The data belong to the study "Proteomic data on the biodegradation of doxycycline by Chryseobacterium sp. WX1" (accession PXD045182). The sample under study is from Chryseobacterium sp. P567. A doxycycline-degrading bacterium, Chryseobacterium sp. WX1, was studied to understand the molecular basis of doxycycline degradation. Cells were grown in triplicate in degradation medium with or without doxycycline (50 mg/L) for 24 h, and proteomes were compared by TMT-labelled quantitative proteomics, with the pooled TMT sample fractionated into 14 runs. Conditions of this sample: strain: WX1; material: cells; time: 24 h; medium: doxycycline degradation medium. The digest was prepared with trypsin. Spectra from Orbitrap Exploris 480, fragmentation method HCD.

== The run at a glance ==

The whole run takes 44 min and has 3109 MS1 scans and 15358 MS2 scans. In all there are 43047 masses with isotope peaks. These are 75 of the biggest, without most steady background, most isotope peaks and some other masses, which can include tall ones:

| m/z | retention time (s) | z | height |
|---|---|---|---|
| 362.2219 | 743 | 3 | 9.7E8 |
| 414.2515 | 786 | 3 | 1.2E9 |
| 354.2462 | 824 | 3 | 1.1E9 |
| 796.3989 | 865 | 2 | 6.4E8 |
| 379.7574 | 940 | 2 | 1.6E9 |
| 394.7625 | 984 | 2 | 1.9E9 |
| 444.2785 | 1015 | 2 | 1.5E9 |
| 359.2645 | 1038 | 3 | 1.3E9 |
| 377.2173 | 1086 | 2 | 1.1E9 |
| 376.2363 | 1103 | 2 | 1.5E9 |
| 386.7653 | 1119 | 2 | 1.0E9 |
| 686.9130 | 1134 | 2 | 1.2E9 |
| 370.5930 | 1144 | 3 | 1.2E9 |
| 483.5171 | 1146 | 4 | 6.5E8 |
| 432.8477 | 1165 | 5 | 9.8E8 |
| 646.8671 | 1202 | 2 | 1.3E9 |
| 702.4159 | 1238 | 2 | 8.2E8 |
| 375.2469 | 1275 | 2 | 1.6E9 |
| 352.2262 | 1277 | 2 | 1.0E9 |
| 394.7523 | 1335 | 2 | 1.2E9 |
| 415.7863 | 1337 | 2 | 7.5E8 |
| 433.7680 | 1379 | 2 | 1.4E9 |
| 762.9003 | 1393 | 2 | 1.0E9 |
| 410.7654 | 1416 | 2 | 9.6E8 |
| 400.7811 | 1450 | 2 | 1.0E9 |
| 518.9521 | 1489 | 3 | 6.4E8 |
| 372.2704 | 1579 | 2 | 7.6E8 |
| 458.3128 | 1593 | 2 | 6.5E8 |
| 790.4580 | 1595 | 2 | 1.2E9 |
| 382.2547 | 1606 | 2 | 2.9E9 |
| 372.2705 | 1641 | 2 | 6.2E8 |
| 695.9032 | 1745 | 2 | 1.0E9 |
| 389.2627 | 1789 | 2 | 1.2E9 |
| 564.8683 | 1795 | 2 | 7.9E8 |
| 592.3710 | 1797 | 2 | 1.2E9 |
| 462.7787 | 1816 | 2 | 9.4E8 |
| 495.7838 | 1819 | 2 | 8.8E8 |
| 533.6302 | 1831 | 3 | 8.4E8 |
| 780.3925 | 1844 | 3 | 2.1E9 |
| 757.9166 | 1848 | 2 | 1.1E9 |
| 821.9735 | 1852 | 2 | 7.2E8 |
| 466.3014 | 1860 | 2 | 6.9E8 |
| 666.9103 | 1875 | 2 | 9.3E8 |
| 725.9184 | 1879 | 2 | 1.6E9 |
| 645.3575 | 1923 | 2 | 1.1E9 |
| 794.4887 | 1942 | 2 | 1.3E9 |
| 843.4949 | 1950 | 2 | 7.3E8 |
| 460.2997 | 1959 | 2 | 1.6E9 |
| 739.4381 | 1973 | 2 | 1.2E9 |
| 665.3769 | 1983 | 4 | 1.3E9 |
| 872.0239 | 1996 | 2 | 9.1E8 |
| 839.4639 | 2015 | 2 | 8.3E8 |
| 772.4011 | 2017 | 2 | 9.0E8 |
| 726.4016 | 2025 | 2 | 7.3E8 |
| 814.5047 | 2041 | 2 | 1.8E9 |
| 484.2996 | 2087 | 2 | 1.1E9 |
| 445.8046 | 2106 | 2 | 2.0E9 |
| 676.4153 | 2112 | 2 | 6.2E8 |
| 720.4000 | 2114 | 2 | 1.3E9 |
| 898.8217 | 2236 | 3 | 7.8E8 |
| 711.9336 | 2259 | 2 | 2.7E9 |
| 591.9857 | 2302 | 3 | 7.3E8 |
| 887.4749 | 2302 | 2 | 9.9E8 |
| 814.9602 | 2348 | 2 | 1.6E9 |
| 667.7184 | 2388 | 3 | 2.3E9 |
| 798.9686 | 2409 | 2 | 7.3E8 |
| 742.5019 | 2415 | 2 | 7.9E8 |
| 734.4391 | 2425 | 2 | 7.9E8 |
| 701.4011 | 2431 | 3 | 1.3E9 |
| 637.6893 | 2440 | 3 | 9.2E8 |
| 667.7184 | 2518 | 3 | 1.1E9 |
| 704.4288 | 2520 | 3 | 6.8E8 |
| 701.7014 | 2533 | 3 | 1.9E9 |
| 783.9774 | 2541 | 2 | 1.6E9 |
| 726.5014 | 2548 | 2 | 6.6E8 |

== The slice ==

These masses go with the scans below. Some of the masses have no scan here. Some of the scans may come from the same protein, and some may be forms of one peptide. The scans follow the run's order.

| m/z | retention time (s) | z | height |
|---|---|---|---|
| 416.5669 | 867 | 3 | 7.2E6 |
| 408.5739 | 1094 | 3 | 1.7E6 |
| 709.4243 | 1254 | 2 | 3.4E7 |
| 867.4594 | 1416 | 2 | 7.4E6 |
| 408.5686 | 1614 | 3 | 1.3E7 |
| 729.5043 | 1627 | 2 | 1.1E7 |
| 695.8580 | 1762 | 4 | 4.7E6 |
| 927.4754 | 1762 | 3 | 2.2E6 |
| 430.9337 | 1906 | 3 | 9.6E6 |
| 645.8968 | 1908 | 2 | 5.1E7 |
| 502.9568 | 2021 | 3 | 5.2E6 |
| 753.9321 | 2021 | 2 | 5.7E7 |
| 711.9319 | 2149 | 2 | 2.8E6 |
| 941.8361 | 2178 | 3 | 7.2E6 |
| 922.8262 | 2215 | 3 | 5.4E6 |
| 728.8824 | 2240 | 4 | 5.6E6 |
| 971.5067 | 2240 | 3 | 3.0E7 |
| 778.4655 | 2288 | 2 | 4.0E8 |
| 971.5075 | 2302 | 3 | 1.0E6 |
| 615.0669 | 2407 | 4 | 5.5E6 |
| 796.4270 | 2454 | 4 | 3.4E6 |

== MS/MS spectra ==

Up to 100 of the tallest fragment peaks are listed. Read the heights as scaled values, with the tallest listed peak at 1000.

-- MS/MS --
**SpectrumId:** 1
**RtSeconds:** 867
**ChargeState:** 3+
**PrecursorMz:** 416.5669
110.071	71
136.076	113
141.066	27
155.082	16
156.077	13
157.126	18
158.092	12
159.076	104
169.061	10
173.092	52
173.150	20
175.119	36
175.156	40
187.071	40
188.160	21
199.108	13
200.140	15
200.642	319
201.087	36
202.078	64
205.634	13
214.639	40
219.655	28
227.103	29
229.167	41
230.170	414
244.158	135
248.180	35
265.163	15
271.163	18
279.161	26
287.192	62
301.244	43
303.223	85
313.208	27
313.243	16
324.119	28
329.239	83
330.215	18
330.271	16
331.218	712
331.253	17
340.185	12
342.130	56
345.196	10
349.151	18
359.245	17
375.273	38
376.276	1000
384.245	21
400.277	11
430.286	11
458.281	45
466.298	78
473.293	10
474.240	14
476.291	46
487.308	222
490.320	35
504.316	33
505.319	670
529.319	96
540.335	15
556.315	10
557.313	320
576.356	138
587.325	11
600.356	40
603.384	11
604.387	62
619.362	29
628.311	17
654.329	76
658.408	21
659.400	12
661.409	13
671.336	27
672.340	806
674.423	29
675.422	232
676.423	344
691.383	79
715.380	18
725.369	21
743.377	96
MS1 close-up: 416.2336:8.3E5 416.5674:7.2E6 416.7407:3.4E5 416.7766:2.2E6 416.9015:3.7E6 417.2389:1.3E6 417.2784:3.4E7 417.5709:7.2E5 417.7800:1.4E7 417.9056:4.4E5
Ranking:
- (tmt)-TPEDAEK(tmt) - 0.98
Protein: Deoxyribose-phosphate aldolase (deoC, A0A411DKG5, Chryseobacterium indologenes)
Interpreted peaks: y1 376.276, y2 505.319, y3 576.356, y4 691.383, b1 331.218, b3 557.313, b4 672.340, b5 743.377, y1-NH3 359.245, y2-H2O 487.308, y2-H2O 2+ 244.158, b4-H2O 654.329, b5-H2O 725.369, a1 303.223, a2 400.277, a3 529.319, a5 715.380, internal DA-CO 159.076, internal AE-CO 173.092, internal DA 187.071, internal PE-CO 199.108, internal AE 201.087, internal PE 227.103, internal PED-H2O 324.119, internal PED 342.130, cleaved tag 230.170

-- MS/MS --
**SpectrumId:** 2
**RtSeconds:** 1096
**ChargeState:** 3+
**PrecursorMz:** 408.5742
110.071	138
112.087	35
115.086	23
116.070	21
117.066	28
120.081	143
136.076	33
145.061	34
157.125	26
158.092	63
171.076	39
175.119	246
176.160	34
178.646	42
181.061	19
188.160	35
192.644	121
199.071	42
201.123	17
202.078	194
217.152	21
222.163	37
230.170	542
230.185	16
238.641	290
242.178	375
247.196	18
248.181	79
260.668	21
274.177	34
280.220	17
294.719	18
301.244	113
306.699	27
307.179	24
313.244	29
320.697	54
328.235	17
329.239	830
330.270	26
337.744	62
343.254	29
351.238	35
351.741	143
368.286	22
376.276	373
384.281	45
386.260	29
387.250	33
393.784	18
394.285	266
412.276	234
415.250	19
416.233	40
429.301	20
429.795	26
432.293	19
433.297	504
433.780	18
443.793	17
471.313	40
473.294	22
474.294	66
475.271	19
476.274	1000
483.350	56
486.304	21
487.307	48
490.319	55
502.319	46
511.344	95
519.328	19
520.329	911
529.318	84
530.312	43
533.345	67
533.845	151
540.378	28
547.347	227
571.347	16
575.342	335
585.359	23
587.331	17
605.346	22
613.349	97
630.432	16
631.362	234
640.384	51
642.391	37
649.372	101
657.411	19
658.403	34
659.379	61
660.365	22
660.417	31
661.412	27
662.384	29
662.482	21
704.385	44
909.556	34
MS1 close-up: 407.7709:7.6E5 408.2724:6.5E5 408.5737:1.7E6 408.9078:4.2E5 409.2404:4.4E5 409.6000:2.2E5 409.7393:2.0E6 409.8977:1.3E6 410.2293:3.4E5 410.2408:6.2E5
Ranking:
- (tmt)-VM(ox)VESGK(tmt) - 0.99
Protein: Ribonuclease Y (rny, A0A411DLU8, Chryseobacterium indologenes)
Interpreted peaks: y1 376.276, y2 433.297, y2 2+ 217.152, y3 520.329, y3 2+ 260.668, y4 649.372, b1 329.239, b2 476.274, b3 575.342, b4 704.385, y3-H2O 502.319, y4-H2O 631.362, b2-CH4SO 412.276, b3-CH4SO 511.344, b4-CH4SO 640.384, a1 301.244, a3 547.347, internal SG-CO 117.066, internal SG 145.061, cleaved tag 230.170

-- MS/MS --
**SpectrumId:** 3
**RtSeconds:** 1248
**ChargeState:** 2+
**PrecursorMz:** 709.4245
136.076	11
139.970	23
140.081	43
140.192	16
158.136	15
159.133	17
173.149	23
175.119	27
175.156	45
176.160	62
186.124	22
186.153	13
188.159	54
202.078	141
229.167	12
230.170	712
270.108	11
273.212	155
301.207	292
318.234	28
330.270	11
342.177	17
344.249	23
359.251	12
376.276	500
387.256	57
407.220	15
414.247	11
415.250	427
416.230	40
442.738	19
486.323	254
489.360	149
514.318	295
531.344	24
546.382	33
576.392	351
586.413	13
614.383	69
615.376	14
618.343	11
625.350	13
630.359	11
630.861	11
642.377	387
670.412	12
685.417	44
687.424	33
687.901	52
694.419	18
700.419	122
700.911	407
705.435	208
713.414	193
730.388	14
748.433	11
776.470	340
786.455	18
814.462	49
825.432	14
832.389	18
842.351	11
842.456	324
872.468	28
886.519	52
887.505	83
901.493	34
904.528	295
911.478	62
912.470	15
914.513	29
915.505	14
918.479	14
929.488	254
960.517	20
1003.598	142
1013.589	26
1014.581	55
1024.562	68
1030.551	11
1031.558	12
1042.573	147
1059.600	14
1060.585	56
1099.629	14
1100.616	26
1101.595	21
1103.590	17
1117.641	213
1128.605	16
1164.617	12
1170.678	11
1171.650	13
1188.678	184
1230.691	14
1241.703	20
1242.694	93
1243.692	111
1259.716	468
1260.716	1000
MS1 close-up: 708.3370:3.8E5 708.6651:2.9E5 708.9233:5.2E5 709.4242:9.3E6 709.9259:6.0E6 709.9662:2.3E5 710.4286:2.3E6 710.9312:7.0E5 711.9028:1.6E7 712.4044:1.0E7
Ranking:
- (tmt)-ANVQAESIK(tmt) - 0.99
Protein: Ribonuclease Y (rny, A0A411DLU8, Chryseobacterium indologenes)
Interpreted peaks: y1 376.276, y2 489.360, y3 576.392, y4 705.435, y5 776.470, y6 904.528, y7 1003.598, y8 1117.641, b1 301.207, b2 415.250, b3 514.318, b4 642.377, b5 713.414, b6 842.456, b7 929.488, b8 1042.573, y1-NH3 359.251, y4-H2O 687.424, y6-H2O 886.519, y6-NH3 887.505, y8-H2O 1099.629, y8-NH3 1100.616, b4-NH3 625.350, b6-NH3 825.432, b7-H2O 911.478, b7-NH3 912.470, b8-H2O 1024.562, a1 273.212, a2 387.256, a3 486.323, a4 614.383, a5 685.417, a6 814.462, a7 901.493, a8 1014.581, prec-H2O 2+ 700.419, prec-NH3 2+ 700.911, internal NVQ 342.177, cleaved tag 230.170

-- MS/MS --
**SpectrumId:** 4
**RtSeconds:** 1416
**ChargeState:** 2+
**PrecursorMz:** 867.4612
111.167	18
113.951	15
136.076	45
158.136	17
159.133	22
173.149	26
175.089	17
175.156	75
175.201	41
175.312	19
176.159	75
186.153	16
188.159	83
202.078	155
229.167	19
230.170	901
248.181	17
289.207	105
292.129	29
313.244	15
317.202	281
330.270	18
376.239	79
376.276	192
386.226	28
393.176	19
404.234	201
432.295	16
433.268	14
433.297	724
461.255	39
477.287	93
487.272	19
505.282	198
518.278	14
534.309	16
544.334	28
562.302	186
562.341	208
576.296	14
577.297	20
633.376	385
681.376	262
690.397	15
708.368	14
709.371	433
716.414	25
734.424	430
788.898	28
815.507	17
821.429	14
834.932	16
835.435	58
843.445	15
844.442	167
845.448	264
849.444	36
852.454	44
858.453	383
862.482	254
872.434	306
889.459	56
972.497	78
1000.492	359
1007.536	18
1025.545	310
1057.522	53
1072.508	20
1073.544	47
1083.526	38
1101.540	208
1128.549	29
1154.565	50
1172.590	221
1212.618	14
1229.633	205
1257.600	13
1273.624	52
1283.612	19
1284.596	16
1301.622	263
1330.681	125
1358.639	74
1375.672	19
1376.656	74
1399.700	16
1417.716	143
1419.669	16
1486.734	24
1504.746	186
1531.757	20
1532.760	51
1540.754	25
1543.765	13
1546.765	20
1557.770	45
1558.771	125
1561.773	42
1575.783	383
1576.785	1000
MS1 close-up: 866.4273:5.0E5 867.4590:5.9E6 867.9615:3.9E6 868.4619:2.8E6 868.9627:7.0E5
Ranking:
- (tmt)-SSTGFYQTAEGK(tmt) - 0.99
Protein: Deoxyribose-phosphate aldolase (deoC, A0A411DKG5, Chryseobacterium indologenes)
Interpreted peaks: y1 376.276, y2 433.297, y3 562.341, y4 633.376, y5 734.424, y6 862.482, y7 1025.545, y9 1229.633, y10 1330.681, y11 1417.716, b1 317.202, b2 404.234, b3 505.282, b4 562.302, b5 709.371, b6 872.434, b7 1000.492, b8 1101.540, b10 1301.622, b11 1358.639, y3-H2O 544.334, y5-H2O 716.414, y6-NH3 845.448, y7-H2O 1007.536, y9-NH3 1212.618, y11-H2O 1399.700, b2-H2O 386.226, b3-H2O 487.272, b8-H2O 1083.526, b9-H2O 1154.565, b10-H2O 1283.612, b10-NH3 1284.596, a1 289.207, a2 376.239, a3 477.287, a4 534.309, a5 681.376, a6 844.442, a7 972.497, a8 1073.544, a10 1273.624, prec-H2O 2+ 858.453, internal YQ 292.129, internal YQT 393.176, imm. Y 136.076, cleaved tag 230.170

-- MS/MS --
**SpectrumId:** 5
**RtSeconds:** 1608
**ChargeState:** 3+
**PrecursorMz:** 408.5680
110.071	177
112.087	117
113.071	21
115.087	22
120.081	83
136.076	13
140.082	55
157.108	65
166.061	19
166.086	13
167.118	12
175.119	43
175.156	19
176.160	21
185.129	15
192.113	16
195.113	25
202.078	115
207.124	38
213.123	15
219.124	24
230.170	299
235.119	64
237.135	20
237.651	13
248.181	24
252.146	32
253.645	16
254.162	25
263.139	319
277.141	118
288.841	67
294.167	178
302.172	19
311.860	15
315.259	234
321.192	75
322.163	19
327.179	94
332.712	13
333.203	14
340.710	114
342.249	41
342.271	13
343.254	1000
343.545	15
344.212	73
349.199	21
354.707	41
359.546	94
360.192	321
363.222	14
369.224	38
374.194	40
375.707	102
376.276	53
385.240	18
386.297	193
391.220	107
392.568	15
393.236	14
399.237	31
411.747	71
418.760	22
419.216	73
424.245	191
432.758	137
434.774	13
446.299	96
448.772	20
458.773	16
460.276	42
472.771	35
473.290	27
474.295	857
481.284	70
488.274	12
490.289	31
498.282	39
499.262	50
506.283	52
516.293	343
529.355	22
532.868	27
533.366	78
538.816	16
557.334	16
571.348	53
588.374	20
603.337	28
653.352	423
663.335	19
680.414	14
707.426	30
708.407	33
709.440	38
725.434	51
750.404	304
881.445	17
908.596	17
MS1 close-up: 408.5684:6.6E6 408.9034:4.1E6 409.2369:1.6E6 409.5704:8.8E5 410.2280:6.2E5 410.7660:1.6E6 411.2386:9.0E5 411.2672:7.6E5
Ranking:
- (tmt)-LMPHRPPF - 0.99
Protein: Multifunctional fusion protein (fabZ, A0A411DJN2, Chryseobacterium indologenes)
Interpreted peaks: y1 166.086, y2 263.139, y3 360.192, y4 516.293, y5 653.352, y5 2+ 327.179, y6 750.404, y6 2+ 375.707, y7 881.445, b1 343.254, b2 474.295, b3 571.348, b4 708.407, b4 2+ 354.707, b5 2+ 432.758, b6 2+ 481.284, y4-H2O 498.282, y4-NH3 499.262, b5-NH3 2+ 424.245, b6-NH3 2+ 472.771, a1 315.259, a2 446.299, a4 680.414, internal PP-CO 167.118, internal PP 195.113, internal PH-CO 207.124, internal PH 235.119, internal RP 254.162, internal HR 294.167, internal PHR 391.220, internal PHRP 488.274, imm. H 110.071, imm. R-NH3 112.087, imm. F 120.081, cleaved tag 230.170

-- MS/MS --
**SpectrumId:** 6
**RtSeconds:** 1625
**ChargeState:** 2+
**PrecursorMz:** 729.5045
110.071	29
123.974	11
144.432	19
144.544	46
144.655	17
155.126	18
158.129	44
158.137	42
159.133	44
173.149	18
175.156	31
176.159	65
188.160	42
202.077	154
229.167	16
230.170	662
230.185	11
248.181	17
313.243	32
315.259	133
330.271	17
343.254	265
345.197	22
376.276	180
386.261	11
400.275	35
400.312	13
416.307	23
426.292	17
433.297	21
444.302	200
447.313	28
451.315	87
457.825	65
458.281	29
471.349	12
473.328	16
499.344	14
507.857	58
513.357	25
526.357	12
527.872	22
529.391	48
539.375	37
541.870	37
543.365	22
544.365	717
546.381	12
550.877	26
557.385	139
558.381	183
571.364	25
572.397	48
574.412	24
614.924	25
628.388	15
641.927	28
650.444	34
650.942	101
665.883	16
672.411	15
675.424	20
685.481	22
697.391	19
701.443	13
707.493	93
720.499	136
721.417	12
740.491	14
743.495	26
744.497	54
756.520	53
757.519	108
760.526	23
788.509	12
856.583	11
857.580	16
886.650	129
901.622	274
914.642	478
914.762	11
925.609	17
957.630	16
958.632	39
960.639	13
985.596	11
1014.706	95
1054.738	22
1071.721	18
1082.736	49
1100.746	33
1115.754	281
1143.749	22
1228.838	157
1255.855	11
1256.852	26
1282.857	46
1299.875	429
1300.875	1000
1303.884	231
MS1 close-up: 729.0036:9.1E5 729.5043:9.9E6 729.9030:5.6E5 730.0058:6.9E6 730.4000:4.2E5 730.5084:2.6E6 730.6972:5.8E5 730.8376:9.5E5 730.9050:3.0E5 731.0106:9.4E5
Ranking:
- (tmt)-LTIK(tmt)PAK(tmt) - 0.99
Protein: Multifunctional fusion protein (fabZ, A0A411DJN2, Chryseobacterium indologenes)
Interpreted peaks: y1 376.276, y2 447.313, y3 544.365, y4 901.622, y4 2+ 451.315, y5 1014.706, y5 2+ 507.857, y6 1115.754, y6 2+ 558.381, b1 343.254, b2 444.302, b3 557.385, b4 914.642, b4 2+ 457.825, b6 1082.736, b6 2+ 541.870, y3-H2O 526.357, y5-NH3 2+ 499.344, b2-H2O 426.292, b3-H2O 539.375, a1 315.259, a2 416.307, a3 529.391, a4 886.650, a6 1054.738, prec-H2O 2+ 720.499, internal IK(tmt) 471.349, internal TIK(tmt) 572.397, cleaved tag 230.170

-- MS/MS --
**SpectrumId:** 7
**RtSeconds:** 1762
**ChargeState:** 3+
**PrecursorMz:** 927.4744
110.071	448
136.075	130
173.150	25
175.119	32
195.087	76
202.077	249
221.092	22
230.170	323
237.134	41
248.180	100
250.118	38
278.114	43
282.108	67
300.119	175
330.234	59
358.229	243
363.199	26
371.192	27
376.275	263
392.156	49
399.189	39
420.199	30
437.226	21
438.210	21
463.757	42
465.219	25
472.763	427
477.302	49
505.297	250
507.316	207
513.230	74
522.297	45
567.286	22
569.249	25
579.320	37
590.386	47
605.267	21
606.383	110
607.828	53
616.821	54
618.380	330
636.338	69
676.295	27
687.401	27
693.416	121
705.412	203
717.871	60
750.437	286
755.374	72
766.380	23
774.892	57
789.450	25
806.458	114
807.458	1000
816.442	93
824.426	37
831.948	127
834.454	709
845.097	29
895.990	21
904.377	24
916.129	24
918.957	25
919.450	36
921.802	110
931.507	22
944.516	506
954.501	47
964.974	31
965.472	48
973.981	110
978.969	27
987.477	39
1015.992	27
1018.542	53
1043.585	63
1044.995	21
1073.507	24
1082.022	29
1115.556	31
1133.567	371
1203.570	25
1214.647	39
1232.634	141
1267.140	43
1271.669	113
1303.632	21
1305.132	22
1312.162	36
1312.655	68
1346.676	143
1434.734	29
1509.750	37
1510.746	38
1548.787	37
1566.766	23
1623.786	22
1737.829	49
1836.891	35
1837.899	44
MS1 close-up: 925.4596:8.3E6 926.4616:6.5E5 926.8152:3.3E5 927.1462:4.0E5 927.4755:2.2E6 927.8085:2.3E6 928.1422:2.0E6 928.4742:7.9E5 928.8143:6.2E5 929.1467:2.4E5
Ranking:
- (tmt)-QFISEPSDVNYGGNVHGGSVMK(tmt) - 0.99
Protein: Acyl-CoA thioesterase (EU348_09190, A0A411DLY2, Chryseobacterium indologenes)
Interpreted peaks: y1 376.275, y2 507.316, y3 606.383, y4 693.416, y5 750.437, y6 807.458, y7 944.516, y7 2+ 472.763, y8 1043.585, y8 2+ 522.297, y9 2+ 579.320, y10 1214.647, y10 2+ 607.828, y11 1271.669, y11 2+ 636.338, y12 1434.734, y12 2+ 717.871, y13 1548.787, y13 2+ 774.892, y14 2+ 824.426, y17 2+ 973.981, y19 2+ 1082.022, b1 358.229, b2 505.297, b3 618.380, b4 705.412, b5 834.454, b6 931.507, b7 1018.542, b8 1133.567, b9 1232.634, b10 1346.676, b11 1509.750, b12 1566.766, b13 1623.786, b14 1737.829, b15 1836.891, b16 2+ 987.477, b17 2+ 1015.992, y6-H2O 789.450, y7-H2O 2+ 463.757, y13-NH3 2+ 766.380, y17-H2O 2+ 964.974, y17-NH3 2+ 965.472, y19-NH3 2+ 1073.507, b4-H2O 687.401, b5-H2O 816.442, b8-H2O 1115.556, b16-NH3 2+ 978.969, a1 330.234, a2 477.302, a3 590.386, a5 806.458, prec-NH3 3+ 921.802, internal HG 195.087, internal YG 221.092, internal VH 237.134, internal NY-CO 250.118, internal NY 278.114, internal PSD-H2O 282.108, internal PSD 300.119, internal NYGG 392.156, internal PSDV 399.189, internal PSDVN 513.230, internal PSDVNY 676.295, imm. H 110.071, imm. Y 136.075, cleaved tag 230.170, b11 13C 1510.746, b15 13C 1837.899

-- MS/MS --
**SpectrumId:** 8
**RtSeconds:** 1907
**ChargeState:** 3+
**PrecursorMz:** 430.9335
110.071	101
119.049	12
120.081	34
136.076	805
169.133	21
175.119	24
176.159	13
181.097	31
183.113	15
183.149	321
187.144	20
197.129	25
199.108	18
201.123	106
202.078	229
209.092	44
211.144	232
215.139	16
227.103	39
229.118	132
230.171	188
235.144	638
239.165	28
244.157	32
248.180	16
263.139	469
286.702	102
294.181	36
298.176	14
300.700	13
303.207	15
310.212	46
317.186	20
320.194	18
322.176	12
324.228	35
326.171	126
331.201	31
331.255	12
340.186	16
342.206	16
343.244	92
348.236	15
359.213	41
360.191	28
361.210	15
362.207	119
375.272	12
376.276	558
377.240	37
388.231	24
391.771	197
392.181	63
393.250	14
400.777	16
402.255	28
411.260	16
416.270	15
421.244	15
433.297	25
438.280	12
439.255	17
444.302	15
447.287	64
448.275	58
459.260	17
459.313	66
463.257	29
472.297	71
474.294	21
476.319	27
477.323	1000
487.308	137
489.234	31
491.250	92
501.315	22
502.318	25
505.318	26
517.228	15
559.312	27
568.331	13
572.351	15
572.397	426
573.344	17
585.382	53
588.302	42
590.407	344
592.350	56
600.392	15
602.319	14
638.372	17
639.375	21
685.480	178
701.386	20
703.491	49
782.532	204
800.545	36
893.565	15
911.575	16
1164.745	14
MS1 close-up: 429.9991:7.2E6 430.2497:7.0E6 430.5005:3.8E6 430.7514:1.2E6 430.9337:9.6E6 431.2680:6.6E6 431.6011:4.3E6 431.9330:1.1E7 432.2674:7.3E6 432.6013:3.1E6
Ranking:
- VYVEPLLTK(tmt) - 0.99
Protein: Large ribosomal subunit protein bL17 (rplQ, A0A0N0ZUD8, Chryseobacterium indologenes)
Interpreted peaks: y1 376.276, y2 477.323, y2 2+ 239.165, y3 590.407, y4 703.491, y5 800.545, y5 2+ 400.777, b2 263.139, b3 362.207, b4 491.250, b5 588.302, b6 701.386, y2-H2O 459.313, y3-H2O 572.397, y3-H2O 2+ 286.702, y4-H2O 685.480, y4-H2O 2+ 343.244, y5-H2O 782.532, y5-H2O 2+ 391.771, y6-H2O 911.575, a2 235.144, a4 463.257, internal PL-CO 183.149, internal LT-CO 187.144, internal LT-H2O 197.129, internal EP-CO 199.108, internal VE-CO 201.123, internal EP-H2O 209.092, internal PL 211.144, internal LT 215.139, internal EP 227.103, internal VE 229.118, internal EPL-H2O 322.176, internal PLL 324.228, internal VEP 326.171, internal EPL 340.186, internal YVE 392.181, internal VEPL 439.255, internal YVEP 489.234, imm. Y 136.076, cleaved tag 230.171

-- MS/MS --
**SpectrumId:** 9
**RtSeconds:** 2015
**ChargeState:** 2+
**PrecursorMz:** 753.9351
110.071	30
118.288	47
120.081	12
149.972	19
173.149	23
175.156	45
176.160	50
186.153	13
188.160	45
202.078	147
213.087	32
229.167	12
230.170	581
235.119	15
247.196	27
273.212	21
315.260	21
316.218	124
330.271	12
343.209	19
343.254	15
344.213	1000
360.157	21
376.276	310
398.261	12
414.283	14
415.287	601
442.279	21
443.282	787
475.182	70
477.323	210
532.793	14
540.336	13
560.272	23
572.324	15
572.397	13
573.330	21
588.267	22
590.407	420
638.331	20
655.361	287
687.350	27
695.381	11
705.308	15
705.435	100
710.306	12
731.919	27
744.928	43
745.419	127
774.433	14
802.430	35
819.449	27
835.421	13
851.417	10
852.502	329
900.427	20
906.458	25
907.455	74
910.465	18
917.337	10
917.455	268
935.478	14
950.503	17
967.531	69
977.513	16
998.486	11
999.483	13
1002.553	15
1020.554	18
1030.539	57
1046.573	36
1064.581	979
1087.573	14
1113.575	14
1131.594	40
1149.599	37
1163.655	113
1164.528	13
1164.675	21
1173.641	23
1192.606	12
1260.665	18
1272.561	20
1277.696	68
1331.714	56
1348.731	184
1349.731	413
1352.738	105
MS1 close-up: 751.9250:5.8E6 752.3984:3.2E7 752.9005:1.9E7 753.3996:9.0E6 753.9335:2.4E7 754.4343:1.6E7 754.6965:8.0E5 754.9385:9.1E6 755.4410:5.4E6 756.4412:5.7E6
Ranking:
- (tmt)-NVPDFDLTK(tmt) - 0.99
Protein: Multifunctional fusion protein (fabZ, A0A411DJN2, Chryseobacterium indologenes)
Interpreted peaks: y1 376.276, y2 477.323, y3 590.407, y4 705.435, y5 852.502, y6 967.531, y7 1064.581, y7 2+ 532.793, y8 1163.655, b1 344.213, b2 443.282, b3 540.336, b4 655.361, b5 802.430, b6 917.455, b7 1030.539, b8 1131.594, y3-H2O 572.397, y6-NH3 950.503, y7-H2O 1046.573, y8-H2O 2+ 573.330, b4-NH3 638.331, b6-NH3 900.427, b8-H2O 1113.575, a1 316.218, a2 415.287, a5 774.433, a7 1002.553, prec-H2O 2+ 744.928, prec-NH3 2+ 745.419, internal PD 213.087, internal PDF 360.157, internal PDFD 475.182, internal PDFDL 588.267, imm. F 120.081, cleaved tag 230.170

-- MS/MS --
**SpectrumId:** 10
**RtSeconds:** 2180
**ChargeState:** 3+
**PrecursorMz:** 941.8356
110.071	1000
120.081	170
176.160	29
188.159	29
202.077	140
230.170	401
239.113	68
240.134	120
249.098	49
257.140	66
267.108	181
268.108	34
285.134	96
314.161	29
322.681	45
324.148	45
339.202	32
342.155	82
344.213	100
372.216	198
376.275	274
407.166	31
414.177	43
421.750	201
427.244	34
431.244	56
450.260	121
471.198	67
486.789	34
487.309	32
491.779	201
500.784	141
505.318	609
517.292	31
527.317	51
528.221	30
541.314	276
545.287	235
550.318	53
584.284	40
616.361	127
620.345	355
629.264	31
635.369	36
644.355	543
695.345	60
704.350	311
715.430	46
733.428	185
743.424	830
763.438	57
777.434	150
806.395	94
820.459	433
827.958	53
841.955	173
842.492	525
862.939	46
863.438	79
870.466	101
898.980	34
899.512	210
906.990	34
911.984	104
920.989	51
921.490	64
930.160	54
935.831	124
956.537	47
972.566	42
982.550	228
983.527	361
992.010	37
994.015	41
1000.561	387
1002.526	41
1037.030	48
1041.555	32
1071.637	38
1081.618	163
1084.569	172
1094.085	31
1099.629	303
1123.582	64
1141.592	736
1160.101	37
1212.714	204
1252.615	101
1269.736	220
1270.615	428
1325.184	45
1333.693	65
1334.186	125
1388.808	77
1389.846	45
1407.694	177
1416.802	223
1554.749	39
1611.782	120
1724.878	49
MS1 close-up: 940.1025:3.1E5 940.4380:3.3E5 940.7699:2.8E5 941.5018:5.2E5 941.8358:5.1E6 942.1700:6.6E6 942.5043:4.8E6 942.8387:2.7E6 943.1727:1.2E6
Ranking:
- (tmt)-NSNVVVGTVIGFHEGTYSIDEK(tmt) - 0.99
Protein: Deoxyribose-phosphate aldolase (deoC, A0A411DKG5, Chryseobacterium indologenes)
Interpreted peaks: y1 376.275, y2 505.318, y3 620.345, y4 733.428, y5 820.459, y6 983.527, y7 1084.569, y8 1141.592, y10 1407.694, y10 2+ 704.350, y11 1554.749, y12 1611.782, y12 2+ 806.395, y13 1724.878, y13 2+ 862.939, b1 344.213, b2 431.244, b3 545.287, b4 644.355, b5 743.424, b6 842.492, b7 899.512, b8 1000.561, b9 1099.629, b10 1212.714, b11 1269.736, b12 1416.802, b13 2+ 777.434, b14 2+ 841.955, b15 2+ 870.466, b16 2+ 920.989, b17 2+ 1002.526, b20 2+ 1160.101, y2-H2O 487.309, y8-H2O 1123.582, y9-H2O 1252.615, y10-H2O 2+ 695.345, b8-H2O 982.550, b9-H2O 1081.618, b16-H2O 2+ 911.984, b17-NH3 2+ 994.015, b18-H2O 2+ 1037.030, a3 517.292, a4 616.361, a5 715.430, a8 972.566, a9 1071.637, a12 1388.808, prec-H2O 3+ 935.831, internal HE-CO 239.113, internal HE-H2O 249.098, internal FH-CO 257.140, internal HE 267.108, internal FH 285.134, internal GFH 342.155, internal FHE 414.177, internal GFHE 471.198, imm. H 110.071, imm. F 120.081, cleaved tag 230.170, y13 2+ 13C 863.438, b16 2+ 13C 921.490

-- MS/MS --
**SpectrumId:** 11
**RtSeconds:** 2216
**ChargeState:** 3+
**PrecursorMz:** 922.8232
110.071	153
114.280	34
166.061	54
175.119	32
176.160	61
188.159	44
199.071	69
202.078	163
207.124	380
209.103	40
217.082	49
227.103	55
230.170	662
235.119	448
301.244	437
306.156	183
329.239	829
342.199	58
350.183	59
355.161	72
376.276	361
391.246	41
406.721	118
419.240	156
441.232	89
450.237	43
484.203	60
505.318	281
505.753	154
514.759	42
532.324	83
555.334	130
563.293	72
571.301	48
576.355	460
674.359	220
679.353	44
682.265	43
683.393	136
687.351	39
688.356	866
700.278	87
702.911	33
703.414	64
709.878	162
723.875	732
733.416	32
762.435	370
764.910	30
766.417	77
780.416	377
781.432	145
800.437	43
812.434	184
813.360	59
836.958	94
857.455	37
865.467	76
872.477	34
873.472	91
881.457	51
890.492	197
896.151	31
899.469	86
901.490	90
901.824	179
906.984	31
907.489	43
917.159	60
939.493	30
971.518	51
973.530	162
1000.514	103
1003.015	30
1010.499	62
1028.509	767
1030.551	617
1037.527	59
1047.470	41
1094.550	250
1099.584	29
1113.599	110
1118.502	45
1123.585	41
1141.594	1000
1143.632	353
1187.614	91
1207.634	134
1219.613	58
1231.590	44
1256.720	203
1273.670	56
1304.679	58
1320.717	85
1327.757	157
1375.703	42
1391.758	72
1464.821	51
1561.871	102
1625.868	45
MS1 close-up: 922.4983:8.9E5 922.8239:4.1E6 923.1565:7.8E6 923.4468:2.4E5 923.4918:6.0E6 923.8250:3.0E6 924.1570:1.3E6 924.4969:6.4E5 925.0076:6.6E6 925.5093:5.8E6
Ranking:
- (tmt)-VPEQESELPHALLGM(ox)QWAEK(tmt) - 0.99
Protein: Ribonuclease Y (rny, A0A411DLU8, Chryseobacterium indologenes)
Interpreted peaks: y1 376.276, y2 505.318, y3 576.355, y4 762.435, y5 890.492, y6 1037.527, y7 1094.550, y8 1207.634, y9 1320.717, y10 1391.758, y11 2+ 764.910, y12 1625.868, y19 2+ 1219.613, b1 329.239, b3 555.334, b4 683.393, b5 812.434, b6 899.469, b7 1028.509, b8 1141.594, b10 1375.703, b10 2+ 688.356, b11 2+ 723.875, b12 2+ 780.416, b13 2+ 836.958, b14 2+ 865.467, b16 2+ 1003.015, y5-H2O 872.477, y5-NH3 873.472, y6-CH4SO 973.530, y7-CH4SO 1030.551, y8-CH4SO 1143.632, y9-CH4SO 1256.720, y10-CH4SO 1327.757, y11-CH4SO 1464.821, y12-CH4SO 1561.871, y19-CH4SO 2+ 1187.614, b6-H2O 881.457, b7-H2O 1010.499, b8-H2O 1123.585, b10-H2O 2+ 679.353, a1 301.244, a7 1000.514, a8 1113.599, prec-CH4SO 3+ 901.490, internal ES-H2O 199.071, internal PH-CO 207.124, internal HA 209.103, internal ES 217.082, internal PE 227.103, internal PH 235.119, internal PHA 306.156, internal PEQ 355.161, internal LPHA 419.240, internal PEQE 484.203, internal PHALL 532.324, internal PEQESE 700.278, imm. H 110.071, cleaved tag 230.170, prec-CH4SO 3+ 13C 901.824

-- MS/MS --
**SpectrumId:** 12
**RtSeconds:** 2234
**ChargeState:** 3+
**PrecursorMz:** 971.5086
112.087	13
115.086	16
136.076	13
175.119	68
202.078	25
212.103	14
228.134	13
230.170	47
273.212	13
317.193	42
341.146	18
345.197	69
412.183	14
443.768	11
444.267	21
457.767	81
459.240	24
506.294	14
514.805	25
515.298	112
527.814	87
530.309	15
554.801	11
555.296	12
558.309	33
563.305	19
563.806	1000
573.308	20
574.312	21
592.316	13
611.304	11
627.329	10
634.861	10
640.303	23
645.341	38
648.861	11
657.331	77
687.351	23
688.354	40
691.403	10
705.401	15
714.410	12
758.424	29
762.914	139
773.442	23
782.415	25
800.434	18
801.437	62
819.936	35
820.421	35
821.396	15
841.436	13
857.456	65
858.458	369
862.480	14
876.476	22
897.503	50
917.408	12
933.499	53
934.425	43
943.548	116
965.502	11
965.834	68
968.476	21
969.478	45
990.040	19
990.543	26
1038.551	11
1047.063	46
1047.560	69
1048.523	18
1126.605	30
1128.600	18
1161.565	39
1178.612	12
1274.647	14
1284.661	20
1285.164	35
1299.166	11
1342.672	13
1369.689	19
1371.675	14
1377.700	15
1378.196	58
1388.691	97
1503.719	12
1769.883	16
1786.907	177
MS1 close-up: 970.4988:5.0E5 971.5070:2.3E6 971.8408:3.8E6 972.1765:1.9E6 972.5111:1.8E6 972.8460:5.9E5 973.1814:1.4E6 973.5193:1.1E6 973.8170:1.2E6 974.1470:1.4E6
Ranking:
- (tmt)-DNVSIRPN(deam)GILDNLNLNYPNEAAR - 0.99
Protein: Multifunctional fusion protein (fabZ, A0A411DJN2, Chryseobacterium indologenes)
Interpreted peaks: y1 175.119, y3 317.193, y6 657.331, y10 1161.565, y11 1274.647, y12 1388.691, y13 1503.719, y16 1786.907, y23 2+ 1284.661, b1 345.197, b2 459.240, b3 558.309, b4 645.341, b5 758.424, b6 2+ 457.767, b7 2+ 506.294, b8 1126.605, b8 2+ 563.806, b9 2+ 592.316, b10 2+ 648.861, b11 2+ 705.401, b12 2+ 762.914, b13 2+ 819.936, b14 2+ 876.476, b15 2+ 933.499, b16 2+ 990.040, b17 2+ 1047.063, b18 2+ 1128.600, b23 2+ 1369.689, y6-NH3 640.303, y8-NH3 917.408, y12-NH3 1371.675, y16-NH3 1769.883, b4-H2O 627.329, b6-NH3 897.503, b8-H2O 2+ 554.801, b8-NH3 2+ 555.296, b17-NH3 2+ 1038.551, a3 530.309, prec-H2O 3+ 965.502, prec-NH3 3+ 965.834, internal PN 212.103, internal NL 228.134, internal PNE 341.146, internal PNEA 412.183, internal PN(deam)GILD 611.304, imm. R-NH3 112.087, imm. Y 136.076, cleaved tag 230.170, b16 2+ 13C 990.543, b17 2+ 13C 1047.560, y23 2+ 13C 1285.164

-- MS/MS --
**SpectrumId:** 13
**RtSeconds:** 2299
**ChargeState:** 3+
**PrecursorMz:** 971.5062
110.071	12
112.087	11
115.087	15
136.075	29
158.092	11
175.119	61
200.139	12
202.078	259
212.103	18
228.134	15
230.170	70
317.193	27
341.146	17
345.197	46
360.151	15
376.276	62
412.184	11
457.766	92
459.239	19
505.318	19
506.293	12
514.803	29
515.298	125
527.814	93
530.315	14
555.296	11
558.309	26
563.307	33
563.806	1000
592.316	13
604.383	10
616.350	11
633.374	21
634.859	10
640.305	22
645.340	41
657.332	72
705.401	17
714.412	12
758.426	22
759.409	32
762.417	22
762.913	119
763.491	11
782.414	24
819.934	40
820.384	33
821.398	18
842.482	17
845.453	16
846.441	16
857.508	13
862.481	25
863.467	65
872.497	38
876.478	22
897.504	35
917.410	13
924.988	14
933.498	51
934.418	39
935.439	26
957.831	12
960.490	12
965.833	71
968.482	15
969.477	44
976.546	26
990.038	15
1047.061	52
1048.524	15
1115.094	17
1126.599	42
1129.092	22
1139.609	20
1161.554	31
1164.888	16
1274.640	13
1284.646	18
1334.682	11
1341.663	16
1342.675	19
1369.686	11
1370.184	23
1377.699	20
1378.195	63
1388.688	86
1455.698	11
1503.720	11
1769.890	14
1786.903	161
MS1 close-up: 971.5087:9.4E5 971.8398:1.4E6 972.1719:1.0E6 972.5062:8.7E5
The same precursor as scan 12. Shared peaks include scan 12's y1, y3, y6, y10, y11, y12, y13 and y16.
Ranking:
- (tmt)-DNVSIRPN(deam)GILDNLNLNYPNEAAR - 0.99
Protein: Multifunctional fusion protein (fabZ, A0A411DJN2, Chryseobacterium indologenes)
Interpreted peaks: y1 175.119, y3 317.193, y6 657.332, y10 1161.554, y11 1274.640, y12 1388.688, y13 1503.720, y16 1786.903, b1 345.197, b2 459.239, b3 558.309, b4 645.340, b5 758.426, b6 2+ 457.766, b7 2+ 506.293, b8 1126.599, b8 2+ 563.806, b9 2+ 592.316, b11 2+ 705.401, b12 2+ 762.913, b13 2+ 819.934, b14 2+ 876.478, b15 2+ 933.498, b16 2+ 990.038, b17 2+ 1047.061, b23 2+ 1369.686, y1-NH3 158.092, y6-NH3 640.305, y8-NH3 917.410, y16-NH3 1769.890, b6-NH3 897.504, b8-NH3 2+ 555.296, b15-NH3 2+ 924.988, a3 530.315, prec-NH3 3+ 965.833, internal NL-CO 200.139, internal PN 212.103, internal NL 228.134, internal PNE 341.146, internal PNEA 412.184, imm. R-NH3 112.087, imm. Y 136.075, cleaved tag 230.170, b23 2+ 13C 1370.184

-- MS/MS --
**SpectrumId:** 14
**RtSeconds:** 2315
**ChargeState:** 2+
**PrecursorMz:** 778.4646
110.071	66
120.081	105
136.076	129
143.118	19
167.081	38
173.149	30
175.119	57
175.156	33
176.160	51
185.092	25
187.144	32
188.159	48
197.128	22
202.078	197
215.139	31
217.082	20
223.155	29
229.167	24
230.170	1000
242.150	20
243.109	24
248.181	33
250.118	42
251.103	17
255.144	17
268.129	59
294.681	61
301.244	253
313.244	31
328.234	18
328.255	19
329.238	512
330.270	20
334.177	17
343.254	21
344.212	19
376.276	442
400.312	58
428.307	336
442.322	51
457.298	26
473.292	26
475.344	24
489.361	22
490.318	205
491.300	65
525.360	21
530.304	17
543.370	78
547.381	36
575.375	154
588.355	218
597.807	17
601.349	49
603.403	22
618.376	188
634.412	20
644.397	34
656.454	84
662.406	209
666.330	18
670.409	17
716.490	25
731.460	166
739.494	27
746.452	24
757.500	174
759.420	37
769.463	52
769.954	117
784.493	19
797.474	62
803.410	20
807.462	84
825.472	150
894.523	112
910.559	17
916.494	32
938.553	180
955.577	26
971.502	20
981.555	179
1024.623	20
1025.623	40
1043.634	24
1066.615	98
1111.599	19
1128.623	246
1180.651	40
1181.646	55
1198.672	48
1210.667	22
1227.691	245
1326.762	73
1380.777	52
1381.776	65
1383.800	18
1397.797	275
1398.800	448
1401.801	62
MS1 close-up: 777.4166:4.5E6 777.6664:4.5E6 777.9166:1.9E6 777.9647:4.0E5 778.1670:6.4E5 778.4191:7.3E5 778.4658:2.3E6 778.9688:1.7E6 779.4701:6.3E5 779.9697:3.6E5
Ranking:
- (tmt)-VVFSYLQNK(tmt) - 0.99
Protein: Large ribosomal subunit protein bL17 (rplQ, A0A0N0ZUD8, Chryseobacterium indologenes)
Interpreted peaks: y1 376.276, y2 490.318, y3 618.376, y4 731.460, y5 894.523, y6 981.555, y7 1128.623, y8 1227.691, b1 329.238, b2 428.307, b3 575.375, b4 662.406, b5 825.472, b6 938.553, b7 1066.615, b8 1180.651, y2-NH3 473.292, y3-NH3 601.349, y7-NH3 1111.599, y8-NH3 1210.667, b4-H2O 644.397, b5-H2O 807.462, a1 301.244, a2 400.312, a3 547.381, a4 634.412, a5 797.474, a6 910.559, prec-H2O 2+ 769.463, prec-NH3 2+ 769.954, internal LQ 242.150, internal QN 243.109, internal SY 251.103, internal VFS 334.177, imm. F 120.081, imm. Y 136.076, cleaved tag 230.170, b8 13C 1181.646

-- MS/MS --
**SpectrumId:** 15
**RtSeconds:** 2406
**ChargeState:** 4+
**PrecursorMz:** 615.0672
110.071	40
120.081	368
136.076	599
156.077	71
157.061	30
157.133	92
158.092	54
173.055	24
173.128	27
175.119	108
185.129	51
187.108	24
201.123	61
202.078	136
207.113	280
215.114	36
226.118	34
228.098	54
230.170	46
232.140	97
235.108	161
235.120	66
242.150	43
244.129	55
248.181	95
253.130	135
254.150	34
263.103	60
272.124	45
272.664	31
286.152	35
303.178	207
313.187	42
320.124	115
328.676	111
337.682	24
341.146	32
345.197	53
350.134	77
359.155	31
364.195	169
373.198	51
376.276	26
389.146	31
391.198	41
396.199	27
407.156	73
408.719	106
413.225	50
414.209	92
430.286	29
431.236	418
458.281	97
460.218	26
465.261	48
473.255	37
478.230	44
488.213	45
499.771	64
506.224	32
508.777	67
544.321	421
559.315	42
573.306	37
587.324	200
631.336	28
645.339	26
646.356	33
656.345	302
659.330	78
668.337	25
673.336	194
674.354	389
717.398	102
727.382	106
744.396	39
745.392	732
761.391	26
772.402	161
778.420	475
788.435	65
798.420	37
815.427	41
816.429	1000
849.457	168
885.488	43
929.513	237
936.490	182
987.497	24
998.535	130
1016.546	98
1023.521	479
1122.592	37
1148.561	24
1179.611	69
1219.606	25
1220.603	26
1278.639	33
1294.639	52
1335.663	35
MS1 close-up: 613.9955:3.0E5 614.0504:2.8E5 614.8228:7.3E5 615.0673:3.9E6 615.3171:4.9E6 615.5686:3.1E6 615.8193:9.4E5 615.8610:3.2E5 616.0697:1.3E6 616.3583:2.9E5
Ranking:
- (tmt)-DLESAALSFDGVSSAYAIQAGR - 0.99
Protein: Ribonuclease Y (rny, A0A411DLU8, Chryseobacterium indologenes)
Interpreted peaks: y1 175.119, y2 232.140, y3 303.178, y4 431.236, y5 544.321, y5 2+ 272.664, y7 778.420, y8 849.457, y9 936.490, y10 1023.521, y11 1122.592, y12 1179.611, y13 1294.639, b1 345.197, b2 458.281, b3 587.324, b4 674.354, b5 745.392, b6 816.429, b7 929.513, b8 1016.546, b10 1278.639, b11 1335.663, y1-NH3 158.092, y2-NH3 215.114, y3-NH3 286.152, y4-H2O 413.225, y4-NH3 414.209, y7-NH3 761.391, b4-H2O 656.345, b5-H2O 727.382, b6-H2O 798.420, b8-H2O 998.535, a2 430.286, a4 646.356, a5 717.398, a6 788.435, internal AL-CO 157.133, internal DG 173.055, internal LS-CO 173.128, internal AL 185.129, internal VS 187.108, internal LS 201.123, internal SF-CO 207.113, internal GVS-H2O 226.118, internal SF 235.108, internal IQ 242.150, internal GVS 244.129, internal FD 263.103, internal DGV 272.124, internal AIQ 313.187, internal FDG 320.124, internal SFD 350.134, internal ESAA 359.155, internal SFDG 407.156, imm. F 120.081, imm. Y 136.076, cleaved tag 230.170

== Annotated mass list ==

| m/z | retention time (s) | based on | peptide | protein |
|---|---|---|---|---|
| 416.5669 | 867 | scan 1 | (tmt)-TPEDAEK(tmt) | deoC |
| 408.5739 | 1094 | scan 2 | (tmt)-VM(ox)VESGK(tmt) | rny |
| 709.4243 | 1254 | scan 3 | (tmt)-ANVQAESIK(tmt) | rny |
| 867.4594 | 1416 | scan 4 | (tmt)-SSTGFYQTAEGK(tmt) | deoC |
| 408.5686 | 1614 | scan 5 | (tmt)-LMPHRPPF | fabZ |
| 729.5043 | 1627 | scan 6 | (tmt)-LTIK(tmt)PAK(tmt) | fabZ |
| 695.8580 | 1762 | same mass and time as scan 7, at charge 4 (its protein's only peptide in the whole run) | (tmt)-QFISEPSDVNYGGNVHGGSVMK(tmt) | Acyl-CoA thioesterase (A0A411DLY2) (rests on one peptide) |
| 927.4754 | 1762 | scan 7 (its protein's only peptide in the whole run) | (tmt)-QFISEPSDVNYGGNVHGGSVMK(tmt) | Acyl-CoA thioesterase (A0A411DLY2) (rests on one peptide) |
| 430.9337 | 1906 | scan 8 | VYVEPLLTK(tmt) | rplQ |
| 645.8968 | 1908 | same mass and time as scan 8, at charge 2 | VYVEPLLTK(tmt) | rplQ |
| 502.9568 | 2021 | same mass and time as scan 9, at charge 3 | (tmt)-NVPDFDLTK(tmt) | fabZ |
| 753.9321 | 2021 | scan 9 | (tmt)-NVPDFDLTK(tmt) | fabZ |
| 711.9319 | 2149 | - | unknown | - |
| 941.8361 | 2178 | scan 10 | (tmt)-NSNVVVGTVIGFHEGTYSIDEK(tmt) | deoC |
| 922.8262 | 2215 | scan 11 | (tmt)-VPEQESELPHALLGM(ox)QWAEK(tmt) | rny |
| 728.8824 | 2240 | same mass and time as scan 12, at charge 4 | (tmt)-DNVSIRPN(deam)GILDNLNLNYPNEAAR | fabZ |
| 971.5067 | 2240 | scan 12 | (tmt)-DNVSIRPN(deam)GILDNLNLNYPNEAAR | fabZ |
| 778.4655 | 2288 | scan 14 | (tmt)-VVFSYLQNK(tmt) | rplQ |
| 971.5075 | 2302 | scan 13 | (tmt)-DNVSIRPN(deam)GILDNLNLNYPNEAAR | fabZ |
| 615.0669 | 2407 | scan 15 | (tmt)-DLESAALSFDGVSSAYAIQAGR | rny |
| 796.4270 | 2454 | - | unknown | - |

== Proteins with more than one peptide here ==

- Scans 1, 4 and 10: 3 peptides of Deoxyribose-phosphate aldolase (deoC, A0A411DKG5, Chryseobacterium indologenes). These scans cover residues 62-83, 174-185 and 214-220 of its 247 residues.
- Scans 2, 3, 11 and 15: 4 peptides of Ribonuclease Y (rny, A0A411DLU8, Chryseobacterium indologenes). These scans cover residues 49-57, 375-394, 449-470 and 474-480 of its 522 residues.
- Scans 5, 6, 9, 12 and 13: 4 peptides of Multifunctional fusion protein (fabZ, A0A411DJN2, Chryseobacterium indologenes). These scans cover residues 27-33, 237-260, 309-317 and 329-336 of its 465 residues.
- Scans 8 and 14: 2 peptides of Large ribosomal subunit protein bL17 (rplQ, A0A0N0ZUD8, Chryseobacterium indologenes). These scans cover residues 46-54 and 65-73 of its 175 residues.